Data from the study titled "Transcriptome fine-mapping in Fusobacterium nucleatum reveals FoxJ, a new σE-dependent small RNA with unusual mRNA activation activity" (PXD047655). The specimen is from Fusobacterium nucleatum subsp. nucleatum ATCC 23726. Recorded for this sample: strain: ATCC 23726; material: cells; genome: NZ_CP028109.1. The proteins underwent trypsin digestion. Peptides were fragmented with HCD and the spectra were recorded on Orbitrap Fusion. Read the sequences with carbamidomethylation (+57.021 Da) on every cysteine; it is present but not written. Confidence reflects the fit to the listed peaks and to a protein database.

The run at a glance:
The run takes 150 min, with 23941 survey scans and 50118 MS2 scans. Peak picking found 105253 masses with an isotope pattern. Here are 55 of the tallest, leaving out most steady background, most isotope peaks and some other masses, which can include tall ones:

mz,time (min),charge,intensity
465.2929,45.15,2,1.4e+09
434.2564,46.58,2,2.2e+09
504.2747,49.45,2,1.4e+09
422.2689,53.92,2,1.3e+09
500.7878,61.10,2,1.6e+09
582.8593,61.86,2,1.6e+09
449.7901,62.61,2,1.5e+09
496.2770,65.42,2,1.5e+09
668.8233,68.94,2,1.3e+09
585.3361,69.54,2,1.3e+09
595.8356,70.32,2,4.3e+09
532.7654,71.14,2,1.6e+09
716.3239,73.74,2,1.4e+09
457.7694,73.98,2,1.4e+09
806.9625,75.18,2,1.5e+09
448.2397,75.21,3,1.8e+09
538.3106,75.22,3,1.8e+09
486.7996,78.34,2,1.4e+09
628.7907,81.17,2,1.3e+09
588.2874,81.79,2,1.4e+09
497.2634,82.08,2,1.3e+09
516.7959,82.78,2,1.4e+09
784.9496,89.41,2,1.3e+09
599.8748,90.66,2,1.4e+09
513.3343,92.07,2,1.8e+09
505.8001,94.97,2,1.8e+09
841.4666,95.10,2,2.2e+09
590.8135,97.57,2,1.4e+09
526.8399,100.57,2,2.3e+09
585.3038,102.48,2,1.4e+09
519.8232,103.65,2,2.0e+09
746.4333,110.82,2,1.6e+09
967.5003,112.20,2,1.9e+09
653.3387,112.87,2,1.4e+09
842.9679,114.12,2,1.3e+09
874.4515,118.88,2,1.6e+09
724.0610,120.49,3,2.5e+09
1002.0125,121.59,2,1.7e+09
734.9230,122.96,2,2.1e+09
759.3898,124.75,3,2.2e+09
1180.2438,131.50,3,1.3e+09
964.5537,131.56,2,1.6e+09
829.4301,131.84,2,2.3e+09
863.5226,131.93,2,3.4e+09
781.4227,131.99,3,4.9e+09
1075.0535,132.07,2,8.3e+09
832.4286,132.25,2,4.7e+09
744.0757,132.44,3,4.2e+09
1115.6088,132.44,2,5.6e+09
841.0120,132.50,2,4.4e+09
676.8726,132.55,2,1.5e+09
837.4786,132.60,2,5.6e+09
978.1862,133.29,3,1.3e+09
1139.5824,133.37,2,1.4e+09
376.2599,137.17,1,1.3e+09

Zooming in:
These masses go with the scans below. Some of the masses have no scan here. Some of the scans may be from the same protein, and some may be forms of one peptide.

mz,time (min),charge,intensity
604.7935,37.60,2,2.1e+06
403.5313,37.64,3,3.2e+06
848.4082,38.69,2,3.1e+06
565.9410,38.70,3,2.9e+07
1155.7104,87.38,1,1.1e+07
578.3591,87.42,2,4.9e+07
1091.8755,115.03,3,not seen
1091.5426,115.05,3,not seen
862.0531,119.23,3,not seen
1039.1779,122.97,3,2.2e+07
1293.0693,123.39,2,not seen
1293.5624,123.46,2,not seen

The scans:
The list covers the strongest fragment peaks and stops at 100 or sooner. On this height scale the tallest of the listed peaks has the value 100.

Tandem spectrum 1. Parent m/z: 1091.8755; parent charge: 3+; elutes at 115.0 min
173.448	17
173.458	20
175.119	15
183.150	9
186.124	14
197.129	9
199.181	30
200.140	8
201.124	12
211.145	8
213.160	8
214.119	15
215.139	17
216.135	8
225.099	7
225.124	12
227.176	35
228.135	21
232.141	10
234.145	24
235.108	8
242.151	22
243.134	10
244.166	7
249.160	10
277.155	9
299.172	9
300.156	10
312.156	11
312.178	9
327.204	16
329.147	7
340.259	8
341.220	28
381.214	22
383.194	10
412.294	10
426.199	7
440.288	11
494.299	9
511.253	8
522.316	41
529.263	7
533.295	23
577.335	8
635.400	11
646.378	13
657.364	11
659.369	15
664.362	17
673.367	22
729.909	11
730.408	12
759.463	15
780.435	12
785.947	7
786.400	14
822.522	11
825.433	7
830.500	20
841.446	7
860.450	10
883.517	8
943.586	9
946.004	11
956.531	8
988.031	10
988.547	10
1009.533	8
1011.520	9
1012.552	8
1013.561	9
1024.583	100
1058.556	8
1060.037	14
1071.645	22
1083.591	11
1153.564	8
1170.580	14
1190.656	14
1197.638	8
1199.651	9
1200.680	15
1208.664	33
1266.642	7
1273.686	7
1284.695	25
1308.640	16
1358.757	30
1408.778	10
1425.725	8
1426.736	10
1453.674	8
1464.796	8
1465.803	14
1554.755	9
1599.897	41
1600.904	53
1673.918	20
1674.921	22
Shortlist:
#1 RALPAISISDPSHITCVANDYGFEYIFSK at M+2 - near certain
Fragment ions: 1024.583: b10+ | 1208.664: b12+ | 234.145: y2+ | 673.367: b13++ | 381.214: y3+ | 664.362: b13-H2O++ | 786.400: y6+ | 1060.037: b20++ | 1190.656: b12-H2O+ | 780.435: b15++ | 730.408: b14++ 13C | 729.909: b14++ | 822.522: b8+ | 657.364: y5+ | 860.450: b16++ | 494.299: y4+ | 1554.755: b28-NH3++ | 1453.674: y12+ | 1153.564: y9+ | 511.253: internal-YIFS | 216.135: y2-H2O+

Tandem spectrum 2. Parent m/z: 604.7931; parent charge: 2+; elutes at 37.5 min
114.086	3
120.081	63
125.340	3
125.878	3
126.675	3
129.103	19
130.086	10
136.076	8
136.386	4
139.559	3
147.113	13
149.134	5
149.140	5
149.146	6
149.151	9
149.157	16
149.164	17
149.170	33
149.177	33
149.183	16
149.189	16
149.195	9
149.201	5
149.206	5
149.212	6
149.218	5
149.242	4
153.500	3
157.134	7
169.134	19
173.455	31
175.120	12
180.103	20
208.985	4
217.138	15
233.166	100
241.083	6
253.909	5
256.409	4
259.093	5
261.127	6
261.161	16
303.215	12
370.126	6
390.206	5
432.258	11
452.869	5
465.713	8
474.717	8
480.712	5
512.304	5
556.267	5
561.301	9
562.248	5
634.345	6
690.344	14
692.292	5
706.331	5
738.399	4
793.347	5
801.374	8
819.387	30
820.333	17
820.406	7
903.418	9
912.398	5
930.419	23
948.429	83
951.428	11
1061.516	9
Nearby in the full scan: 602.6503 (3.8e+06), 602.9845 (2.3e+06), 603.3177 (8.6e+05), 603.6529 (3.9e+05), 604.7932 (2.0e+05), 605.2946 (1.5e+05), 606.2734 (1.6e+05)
Shortlist:
#1 FIEEEEERK - near certain
Fragment ions: 233.166: a2+ | 948.429: y7+ | 120.081: immonium F | 819.387: y6+ | 930.419: y7-H2O+ | 129.103: y1-H2O+ | 261.161: b2+ | 690.344: y5+ | 147.113: y1+ | 303.215: y2+ | 432.258: y3+ | 130.086: y1-NH3+ | 1061.516: y8+ | 561.301: y4+ | 465.713: y7-H2O++ | 801.374: y6-H2O+ | 474.717: y7++ | 241.083: internal-EE-H2O | 390.206: b3+ | 259.093: internal-EE

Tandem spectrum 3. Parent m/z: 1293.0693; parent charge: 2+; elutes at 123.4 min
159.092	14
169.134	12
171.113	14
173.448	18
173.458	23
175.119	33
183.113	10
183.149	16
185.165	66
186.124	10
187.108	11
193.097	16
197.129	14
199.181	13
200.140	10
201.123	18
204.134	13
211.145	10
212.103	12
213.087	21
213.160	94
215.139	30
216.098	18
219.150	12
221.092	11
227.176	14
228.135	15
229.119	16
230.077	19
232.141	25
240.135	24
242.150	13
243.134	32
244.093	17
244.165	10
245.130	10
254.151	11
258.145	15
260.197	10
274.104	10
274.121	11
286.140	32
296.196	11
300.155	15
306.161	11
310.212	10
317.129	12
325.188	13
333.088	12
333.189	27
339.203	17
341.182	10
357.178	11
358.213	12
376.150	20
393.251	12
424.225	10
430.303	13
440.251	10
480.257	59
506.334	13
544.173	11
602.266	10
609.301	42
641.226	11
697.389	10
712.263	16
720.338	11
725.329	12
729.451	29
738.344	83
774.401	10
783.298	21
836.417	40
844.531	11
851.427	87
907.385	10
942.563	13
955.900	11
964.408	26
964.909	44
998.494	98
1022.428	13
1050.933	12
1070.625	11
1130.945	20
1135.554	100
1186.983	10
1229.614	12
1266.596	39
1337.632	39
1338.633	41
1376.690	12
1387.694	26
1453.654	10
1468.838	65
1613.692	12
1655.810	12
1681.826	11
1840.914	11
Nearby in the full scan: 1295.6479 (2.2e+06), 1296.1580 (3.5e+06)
Shortlist:
#1 VLICGN(+0.98)GGSNCDAMHFIEEFTGR - very likely
#2 VLICGNGGSNCDAMHFIEEFTGR at M+1 - long shot
Fragment ions for the leading candidate: 1135.554: y9+ | 998.494: y8+ | 213.160: b2+ | 851.427: y7+ | 738.344: y6+ | 185.165: a2+ | 480.257: y4+ | 964.909: y17++ 13C | 609.301: y5+ | 1338.633: y11+ 13C | 1337.632: y11+ | 1266.596: y10+ | 175.119: y1+ | 333.189: y3+ | 964.408: y17++ | 232.141: y2+ | 230.077: internal-GN(+0.98)G | 333.088: internal-CGN(+0.98) | 955.900: y17-NH3++ | 720.338: y6-H2O+ | 1186.983: y21++ | 907.385: y15++

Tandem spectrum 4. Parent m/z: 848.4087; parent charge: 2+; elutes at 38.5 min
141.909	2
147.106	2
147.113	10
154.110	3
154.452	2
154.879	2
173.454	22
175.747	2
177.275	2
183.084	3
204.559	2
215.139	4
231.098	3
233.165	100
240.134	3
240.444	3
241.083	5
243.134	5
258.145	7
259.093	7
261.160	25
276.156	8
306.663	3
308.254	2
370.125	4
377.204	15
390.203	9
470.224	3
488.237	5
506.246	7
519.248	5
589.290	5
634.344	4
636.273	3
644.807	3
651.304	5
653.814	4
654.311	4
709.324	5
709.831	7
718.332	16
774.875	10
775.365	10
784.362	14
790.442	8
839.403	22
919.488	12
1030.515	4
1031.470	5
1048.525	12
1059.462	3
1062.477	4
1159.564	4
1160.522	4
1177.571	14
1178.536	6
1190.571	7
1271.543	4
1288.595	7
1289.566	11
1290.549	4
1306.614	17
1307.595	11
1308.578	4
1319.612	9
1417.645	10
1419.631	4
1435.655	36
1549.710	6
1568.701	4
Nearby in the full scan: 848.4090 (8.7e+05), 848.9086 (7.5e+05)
Compared with scan 2, this peptide measures about 487.23 Da heavier. Recurring here: scan 2's b2+, b3+ and y1+. Shifted by that mass: that scan's y2+ to 790.442 (y6+ here), y3+ to 919.488 (y7+ here), y4+ to 1048.525 (y8+ here), y5+ to 1177.571 (y9+ here), y6+ to 1306.614 (y10+ here).
Shortlist:
#1 FIEEEEERKETEK - near certain
Fragment ions: 233.165: a2+ | 1435.655: y11+ | 261.160: b2+ | 839.403: precursor-H2O++ | 1306.614: y10+ | 718.332: y11++ | 377.204: y3+ | 1177.571: y9+ | 919.488: y7+ | 1048.525: y8+ | 774.875: y12++ | 1417.645: y11-H2O+ | 147.113: y1+ | 390.203: b3+ | 1319.612: b10+ | 276.156: y2+ | 790.442: y6+ | 1190.571: b9+ | 258.145: y2-H2O+ | 506.246: y4+ | 709.831: y11-H2O++ 13C | 259.093: internal-EE | 1288.595: y10-H2O+ | 1549.710: b12+ | 243.134: internal-IE | 709.324: y11-H2O++ | 519.248: b4+ | 589.290: y9++ | 651.304: b10-H2O++ | 488.237: y4-H2O+ | 241.083: internal-EE-H2O | 654.311: y10++ 13C | 1030.515: y8-H2O+ | 653.814: y10++ | 1159.564: y9-H2O+ | 634.344: y5+ | 1062.477: b8+ | 215.139: internal-IE-CO | 644.807: y10-H2O++ | 231.098: internal-ET

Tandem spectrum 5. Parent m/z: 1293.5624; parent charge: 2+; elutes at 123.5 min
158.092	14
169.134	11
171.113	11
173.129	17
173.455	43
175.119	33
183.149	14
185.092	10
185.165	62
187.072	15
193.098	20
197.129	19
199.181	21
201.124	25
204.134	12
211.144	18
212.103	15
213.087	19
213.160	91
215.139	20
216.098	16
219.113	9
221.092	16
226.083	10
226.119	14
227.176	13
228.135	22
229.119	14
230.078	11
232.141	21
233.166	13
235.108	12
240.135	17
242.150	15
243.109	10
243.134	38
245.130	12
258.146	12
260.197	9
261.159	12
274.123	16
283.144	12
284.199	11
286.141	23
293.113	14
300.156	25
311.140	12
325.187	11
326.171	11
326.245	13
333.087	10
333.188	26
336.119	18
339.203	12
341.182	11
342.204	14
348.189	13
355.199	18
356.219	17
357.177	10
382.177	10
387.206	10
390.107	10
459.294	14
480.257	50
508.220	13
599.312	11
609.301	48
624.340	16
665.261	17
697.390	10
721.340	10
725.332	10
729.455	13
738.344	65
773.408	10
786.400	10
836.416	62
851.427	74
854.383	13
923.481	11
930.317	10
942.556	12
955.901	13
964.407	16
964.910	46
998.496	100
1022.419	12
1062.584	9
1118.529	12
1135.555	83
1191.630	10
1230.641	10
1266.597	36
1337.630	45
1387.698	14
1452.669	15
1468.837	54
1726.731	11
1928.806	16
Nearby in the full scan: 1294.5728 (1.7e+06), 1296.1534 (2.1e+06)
Shortlist:
#1 VLICGN(+0.98)GGSNCDAMHFIEEFTGR at M+1 - very likely
Fragment ions: 998.496: y8+ | 213.160: b2+ | 1135.555: y9+ | 851.427: y7+ | 738.344: y6+ | 185.165: a2+ | 480.257: y4+ | 609.301: y5+ | 964.910: y17++ 13C | 1337.630: y11+ | 1266.597: y10+ | 175.119: y1+ | 333.188: y3+ | 232.141: y2+ | 964.407: y17++ | 1452.669: y12+ | 158.092: y1-NH3+ | 955.901: y17-NH3++ | 326.245: b3+ | 1118.529: y9-NH3+ | 1726.731: y14+ | 230.078: internal-GN(+0.98)G | 390.107: internal-NCD | 333.087: internal-CGN(+0.98) | 387.206: internal-LIC

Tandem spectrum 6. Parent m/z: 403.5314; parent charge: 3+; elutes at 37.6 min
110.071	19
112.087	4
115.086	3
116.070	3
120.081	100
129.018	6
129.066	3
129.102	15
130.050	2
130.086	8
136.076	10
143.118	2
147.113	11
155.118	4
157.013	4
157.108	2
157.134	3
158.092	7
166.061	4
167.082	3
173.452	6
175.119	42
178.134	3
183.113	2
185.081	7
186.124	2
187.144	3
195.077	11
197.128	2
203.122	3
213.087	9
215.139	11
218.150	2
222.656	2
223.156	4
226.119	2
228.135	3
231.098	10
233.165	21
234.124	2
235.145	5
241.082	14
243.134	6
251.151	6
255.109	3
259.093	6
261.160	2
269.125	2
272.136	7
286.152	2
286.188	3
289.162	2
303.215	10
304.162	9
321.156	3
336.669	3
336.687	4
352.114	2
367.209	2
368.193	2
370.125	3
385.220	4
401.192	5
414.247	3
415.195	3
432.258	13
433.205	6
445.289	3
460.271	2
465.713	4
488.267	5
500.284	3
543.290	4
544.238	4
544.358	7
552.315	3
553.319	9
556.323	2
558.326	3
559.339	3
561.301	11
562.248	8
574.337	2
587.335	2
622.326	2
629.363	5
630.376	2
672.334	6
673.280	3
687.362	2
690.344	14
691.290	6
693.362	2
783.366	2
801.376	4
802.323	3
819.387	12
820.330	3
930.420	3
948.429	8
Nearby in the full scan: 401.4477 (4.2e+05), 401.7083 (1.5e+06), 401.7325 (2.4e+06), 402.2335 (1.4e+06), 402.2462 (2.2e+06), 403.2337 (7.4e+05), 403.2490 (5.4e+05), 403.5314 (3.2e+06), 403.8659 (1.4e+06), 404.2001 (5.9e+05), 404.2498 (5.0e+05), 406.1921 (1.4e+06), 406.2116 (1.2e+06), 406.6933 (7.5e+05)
Same neutral mass as scan 2, at another charge and at about the same time. Recurring here: scan 2's b2+, y1+, y2+, y3+, y4+, y5+, y6+ and y7+.
Shortlist:
#1 FIEEEEERK - near certain
Fragment ions: 120.081: immonium F | 233.165: a2+ | 129.102: y1-H2O+ | 690.344: y5+ | 432.258: y3+ | 819.387: y6+ | 561.301: y4+ | 147.113: y1+ | 303.215: y2+ | 130.086: y1-NH3+ | 948.429: y7+ | 672.334: y5-H2O+ | 401.192: y6-H2O++ | 544.238: internal-EEER | 543.290: y4-H2O+ | 112.087: immonium R-NH3 | 801.376: y6-H2O+ | 465.713: y7-H2O++ | 286.188: y2-NH3+ | 336.669: y5-H2O++ | 415.195: internal-EER | 414.247: y3-H2O+ | 930.420: y7-H2O+ | 261.160: b2+

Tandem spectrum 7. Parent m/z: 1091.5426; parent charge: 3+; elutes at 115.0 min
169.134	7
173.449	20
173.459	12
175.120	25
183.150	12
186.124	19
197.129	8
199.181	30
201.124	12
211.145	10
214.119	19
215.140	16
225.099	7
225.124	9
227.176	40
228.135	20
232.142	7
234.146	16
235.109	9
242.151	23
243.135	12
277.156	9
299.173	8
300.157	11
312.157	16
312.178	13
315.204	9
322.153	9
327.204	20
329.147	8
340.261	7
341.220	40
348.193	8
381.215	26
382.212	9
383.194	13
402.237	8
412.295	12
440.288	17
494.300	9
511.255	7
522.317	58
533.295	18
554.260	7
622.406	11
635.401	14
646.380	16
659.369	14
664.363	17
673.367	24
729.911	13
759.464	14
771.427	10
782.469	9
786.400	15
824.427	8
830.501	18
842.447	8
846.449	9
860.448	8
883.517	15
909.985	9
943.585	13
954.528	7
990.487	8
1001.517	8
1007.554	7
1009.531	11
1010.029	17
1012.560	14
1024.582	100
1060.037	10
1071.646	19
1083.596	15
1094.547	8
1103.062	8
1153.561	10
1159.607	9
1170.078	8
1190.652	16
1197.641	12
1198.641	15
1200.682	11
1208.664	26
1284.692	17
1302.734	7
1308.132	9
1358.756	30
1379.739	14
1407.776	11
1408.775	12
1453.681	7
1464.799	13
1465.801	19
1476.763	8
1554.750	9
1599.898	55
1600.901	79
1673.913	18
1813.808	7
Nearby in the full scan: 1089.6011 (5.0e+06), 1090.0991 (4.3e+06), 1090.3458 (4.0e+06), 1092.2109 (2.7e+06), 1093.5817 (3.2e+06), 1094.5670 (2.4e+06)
Shortlist:
#1 RALPAISISDPSHITCVANDYGFEYIFSK at M+1 - near certain
Fragment ions: 1024.582: b10+ | 381.215: y3+ | 1208.664: b12+ | 673.367: b13++ | 664.363: b13-H2O++ | 1190.652: b12-H2O+ | 234.146: y2+ | 786.400: y6+ | 729.911: b14++ | 622.406: b6+ | 771.427: b15-H2O++ | 1060.037: b20++ | 1153.561: y9+ | 494.300: y4+ | 909.985: b17++ | 1554.750: b28-NH3++ | 322.153: internal-PSH | 1308.132: b24++ | 1170.078: b22++ | 860.448: b16++ | 990.487: y8+ | 348.193: internal-IFS | 511.255: internal-YIFS | 1453.681: y12+ | 1007.554: b10-NH3+ | 1813.808: y15+

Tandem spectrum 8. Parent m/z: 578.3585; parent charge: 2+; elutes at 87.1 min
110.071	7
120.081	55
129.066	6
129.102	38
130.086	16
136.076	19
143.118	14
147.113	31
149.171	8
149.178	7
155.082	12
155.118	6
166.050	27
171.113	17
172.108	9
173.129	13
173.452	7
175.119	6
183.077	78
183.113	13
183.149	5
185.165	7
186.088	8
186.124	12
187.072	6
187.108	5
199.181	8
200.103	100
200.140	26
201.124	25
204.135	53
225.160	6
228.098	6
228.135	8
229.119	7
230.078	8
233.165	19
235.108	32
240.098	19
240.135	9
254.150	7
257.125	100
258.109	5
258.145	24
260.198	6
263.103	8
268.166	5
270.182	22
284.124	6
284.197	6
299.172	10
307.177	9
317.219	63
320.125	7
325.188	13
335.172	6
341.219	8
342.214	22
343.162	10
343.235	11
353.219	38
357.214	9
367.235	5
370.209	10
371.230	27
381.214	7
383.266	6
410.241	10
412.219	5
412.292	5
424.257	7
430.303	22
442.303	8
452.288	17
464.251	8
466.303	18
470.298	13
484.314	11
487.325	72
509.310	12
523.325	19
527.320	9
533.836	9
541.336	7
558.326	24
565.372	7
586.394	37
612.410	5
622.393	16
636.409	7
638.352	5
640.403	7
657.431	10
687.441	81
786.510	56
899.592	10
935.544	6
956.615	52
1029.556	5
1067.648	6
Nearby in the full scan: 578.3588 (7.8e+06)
Shortlist:
#1 AQGLVTVGLLGK - near certain
Fragment ions: 200.103: b2+ | 257.125: b3+ | 687.441: y7+ | 183.077: b2-NH3+ | 487.325: y5+ | 317.219: y3+ | 786.510: y8+ | 204.135: y2+ | 956.615: y10+ | 129.102: y1-H2O+ | 586.394: y6+ | 147.113: y1+ | 371.230: internal-GLVT | 201.124: internal-VT | 258.145: internal-TVG | 270.182: internal-GLV | 342.214: a4+ | 430.303: y4+ | 240.098: b3-NH3+ | 171.113: internal-GL | 130.086: y1-NH3+ | 143.118: internal-GL-CO | 470.298: y5-NH3+ | 183.113: internal-VT-H2O | 173.129: internal-VT-CO | 186.124: y2-H2O+ | 899.592: y9+ | 299.172: internal-QGL | 370.209: b4+ | 172.108: a2+ | 240.135: internal-TVG-H2O | 357.214: internal-VTVG | 533.836: y11-H2O++ | 341.219: internal-GLLG | 186.088: internal-QG | 284.197: internal-GLL | 383.266: internal-VGLL | 1067.648: y11-NH3+ | 412.292: y4-H2O+ | 187.108: y2-NH3+

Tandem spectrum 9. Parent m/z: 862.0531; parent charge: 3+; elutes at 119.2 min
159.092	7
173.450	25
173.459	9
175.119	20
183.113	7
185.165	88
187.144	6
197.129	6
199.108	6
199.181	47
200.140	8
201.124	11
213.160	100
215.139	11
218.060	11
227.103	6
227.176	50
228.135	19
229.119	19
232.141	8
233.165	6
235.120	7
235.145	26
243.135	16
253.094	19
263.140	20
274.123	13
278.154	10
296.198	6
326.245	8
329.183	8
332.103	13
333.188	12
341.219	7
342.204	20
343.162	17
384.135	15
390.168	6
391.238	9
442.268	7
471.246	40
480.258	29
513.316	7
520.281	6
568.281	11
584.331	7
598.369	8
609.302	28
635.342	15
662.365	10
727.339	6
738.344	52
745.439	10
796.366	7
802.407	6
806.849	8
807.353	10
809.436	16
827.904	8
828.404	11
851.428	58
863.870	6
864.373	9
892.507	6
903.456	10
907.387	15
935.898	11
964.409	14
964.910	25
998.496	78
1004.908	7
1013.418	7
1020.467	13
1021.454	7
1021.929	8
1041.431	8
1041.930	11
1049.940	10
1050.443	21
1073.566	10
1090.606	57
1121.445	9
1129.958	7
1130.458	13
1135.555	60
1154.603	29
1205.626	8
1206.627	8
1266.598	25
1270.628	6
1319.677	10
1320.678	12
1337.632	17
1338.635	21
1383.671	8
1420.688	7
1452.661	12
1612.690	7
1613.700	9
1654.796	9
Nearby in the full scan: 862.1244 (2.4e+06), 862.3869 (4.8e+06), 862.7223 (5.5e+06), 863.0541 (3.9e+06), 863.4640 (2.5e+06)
Against scan 3, the neutral mass is about 0.99 Da lighter. Shared peaks include that scan's y6+, y7+, y8+, y9+, y10+, y11+, y15++ and y17++.
Shortlist:
#1 VLICGNGGSNCDAMHFIEEFTGR - near certain
Fragment ions: 213.160: b2+ | 185.165: a2+ | 998.496: y8+ | 1135.555: y9+ | 851.428: y7+ | 738.344: y6+ | 227.176: internal-LI | 199.181: internal-LI-CO | 480.258: y4+ | 609.302: y5+ | 1266.598: y10+ | 964.910: y17++ 13C | 1050.443: y19++ 13C | 1338.635: y11+ 13C | 175.119: y1+ | 1337.632: y11+ | 243.135: internal-IE | 907.387: y15++ | 964.409: y17++ | 1130.458: y20++ 13C | 332.103: internal-CGN | 274.123: internal-IC | 333.188: y3+ | 1452.661: y12+ | 215.139: internal-IE-CO | 935.898: y16++ | 568.281: y9++ | 1041.930: y19-NH3++ 13C | 218.060: internal-CG | 807.353: y13++ 13C | 1049.940: y19++ | 864.373: y14++ 13C | 1613.700: y13+ 13C | 1121.445: y20-NH3++ | 326.245: b3+ | 806.849: y13++ | 232.141: y2+ | 1041.431: y19-NH3++ | 1612.690: y13+ | 1129.958: y20++ | 863.870: y14++

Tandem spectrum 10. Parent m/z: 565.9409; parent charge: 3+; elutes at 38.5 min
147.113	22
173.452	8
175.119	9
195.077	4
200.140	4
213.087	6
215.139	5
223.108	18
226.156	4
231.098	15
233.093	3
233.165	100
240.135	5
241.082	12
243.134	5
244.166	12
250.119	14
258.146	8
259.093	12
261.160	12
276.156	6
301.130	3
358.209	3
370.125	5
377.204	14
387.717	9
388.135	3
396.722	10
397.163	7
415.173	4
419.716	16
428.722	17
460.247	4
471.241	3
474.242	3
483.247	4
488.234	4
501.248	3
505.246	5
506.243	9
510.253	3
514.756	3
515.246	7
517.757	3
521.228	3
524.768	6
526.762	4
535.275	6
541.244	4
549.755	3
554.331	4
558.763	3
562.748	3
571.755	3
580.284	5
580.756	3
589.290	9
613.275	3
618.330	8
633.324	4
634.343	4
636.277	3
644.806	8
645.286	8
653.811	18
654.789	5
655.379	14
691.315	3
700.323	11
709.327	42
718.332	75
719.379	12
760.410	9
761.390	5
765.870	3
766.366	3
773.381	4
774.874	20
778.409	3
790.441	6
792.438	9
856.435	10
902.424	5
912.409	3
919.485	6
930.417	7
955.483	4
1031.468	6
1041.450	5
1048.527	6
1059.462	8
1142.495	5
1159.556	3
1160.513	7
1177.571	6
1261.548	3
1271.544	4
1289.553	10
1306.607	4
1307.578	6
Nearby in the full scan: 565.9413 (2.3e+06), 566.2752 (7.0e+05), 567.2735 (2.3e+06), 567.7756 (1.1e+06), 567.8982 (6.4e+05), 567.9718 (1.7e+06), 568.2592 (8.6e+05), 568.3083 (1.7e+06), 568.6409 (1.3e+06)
Same neutral mass as scan 4, at another charge and at about the same time. Shared peaks include that scan's y7+, y8+, y9+, y9++, y10+, y10++, y11++ and y12++.
Shortlist:
#1 FIEEEEERKETEK - near certain
Fragment ions: 233.165: a2+ | 718.332: y11++ | 709.327: y11-H2O++ | 147.113: y1+ | 774.874: y12++ | 653.811: y10++ | 231.098: internal-ET | 377.204: y3+ | 259.093: internal-EE | 241.082: internal-EE-H2O | 261.160: b2+ | 506.243: y4+ | 589.290: y9++ | 258.146: y2-H2O+ | 644.806: y10-H2O++ | 276.156: y2+ | 1048.527: y8+ | 1177.571: y9+ | 919.485: y7+ | 790.441: y6+ | 524.768: y8++ | 213.087: internal-ET-H2O | 370.125: internal-EEE-H2O | 215.139: internal-IE-CO | 580.284: y9-H2O++ | 243.134: internal-IE | 634.343: y5+ | 1306.607: y10+ | 488.234: y4-H2O+ | 460.247: y7++ | 766.366: y12-NH3++ | 1159.556: y9-H2O+ | 765.870: y12-H2O++ | 388.135: internal-EEE

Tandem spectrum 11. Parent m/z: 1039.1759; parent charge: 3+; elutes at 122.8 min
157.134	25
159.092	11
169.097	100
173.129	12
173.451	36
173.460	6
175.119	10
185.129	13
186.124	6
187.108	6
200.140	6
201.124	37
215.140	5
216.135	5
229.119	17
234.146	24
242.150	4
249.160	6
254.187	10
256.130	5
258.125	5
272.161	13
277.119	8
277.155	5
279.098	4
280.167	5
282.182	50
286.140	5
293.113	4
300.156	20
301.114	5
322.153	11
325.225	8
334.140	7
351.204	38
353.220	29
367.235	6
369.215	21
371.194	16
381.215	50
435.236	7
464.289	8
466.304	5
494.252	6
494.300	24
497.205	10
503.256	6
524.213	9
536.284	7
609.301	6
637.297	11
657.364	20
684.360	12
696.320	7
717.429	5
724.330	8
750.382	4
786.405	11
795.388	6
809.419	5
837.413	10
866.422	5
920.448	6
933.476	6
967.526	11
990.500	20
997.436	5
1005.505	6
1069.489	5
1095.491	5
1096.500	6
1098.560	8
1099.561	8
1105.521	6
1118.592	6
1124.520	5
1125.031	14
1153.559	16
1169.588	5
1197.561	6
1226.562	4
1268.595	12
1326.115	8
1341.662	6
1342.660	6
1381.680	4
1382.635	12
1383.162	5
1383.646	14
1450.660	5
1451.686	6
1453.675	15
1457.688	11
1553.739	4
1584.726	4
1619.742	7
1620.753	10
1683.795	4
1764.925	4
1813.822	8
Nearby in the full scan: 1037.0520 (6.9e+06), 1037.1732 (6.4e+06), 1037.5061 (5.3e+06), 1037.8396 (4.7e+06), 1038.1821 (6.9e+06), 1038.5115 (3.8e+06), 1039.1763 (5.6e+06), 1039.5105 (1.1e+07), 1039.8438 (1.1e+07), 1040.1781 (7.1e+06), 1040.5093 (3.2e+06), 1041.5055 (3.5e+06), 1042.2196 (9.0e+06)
Shortlist:
#1 ALPAISISDPSHITCVANDYGFEYIFSK - near certain
Fragment ions: 381.215: y3+ | 282.182: b3+ | 353.220: b4+ | 157.134: a2+ | 234.146: y2+ | 494.300: y4+ | 369.215: internal-PAIS | 990.500: y8+ | 657.364: y5+ | 1153.559: y9+ | 1453.675: y12+ | 1383.646: y11+ 13C | 272.161: internal-AIS | 185.129: b2+ | 1382.635: y11+ | 1268.595: y10+ | 1457.688: y26-NH3++ | 786.405: y6+ | 322.153: internal-PSH | 497.205: internal-YGFE | 254.187: a3+ | 1813.822: y15+ | 325.225: a4+ | 334.140: internal-GFE | 696.320: internal-PSHITC | 435.236: internal-PSHI | 536.284: internal-PSHIT | 933.476: y7+ | 466.304: b5+ | 216.135: y2-H2O+ | 1124.520: y19++ | 301.114: internal-AND

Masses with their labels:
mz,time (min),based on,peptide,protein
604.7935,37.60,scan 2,FIEEEEERK,gmhA
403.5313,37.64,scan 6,FIEEEEERK,gmhA
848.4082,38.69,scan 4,FIEEEEERKETEK,gmhA
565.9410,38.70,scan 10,FIEEEEERKETEK,gmhA
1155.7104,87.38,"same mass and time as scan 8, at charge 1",AQGLVTVGLLGK,gmhA
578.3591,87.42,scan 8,AQGLVTVGLLGK,gmhA
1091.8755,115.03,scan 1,RALPAISISDPSHITCVANDYGFEYIFSK at M+2,gmhA
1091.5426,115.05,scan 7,RALPAISISDPSHITCVANDYGFEYIFSK at M+1,gmhA
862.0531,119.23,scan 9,VLICGNGGSNCDAMHFIEEFTGR,gmhA
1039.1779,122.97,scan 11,ALPAISISDPSHITCVANDYGFEYIFSK,gmhA
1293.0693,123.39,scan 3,VLICGN(+0.98)GGSNCDAMHFIEEFTGR (modification uncertain),gmhA
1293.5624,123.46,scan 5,VLICGN(+0.98)GGSNCDAMHFIEEFTGR at M+1,gmhA

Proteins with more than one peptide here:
- Scans 1, 2, 3, 4, 5, 6, 7, 8, 9, 10 and 11: 6 peptides of Phosphoheptose isomerase (gmhA, Q8R6A2). These scans cover residues 17-29, 44-66, 72-100 and 133-144 of its 194 residues.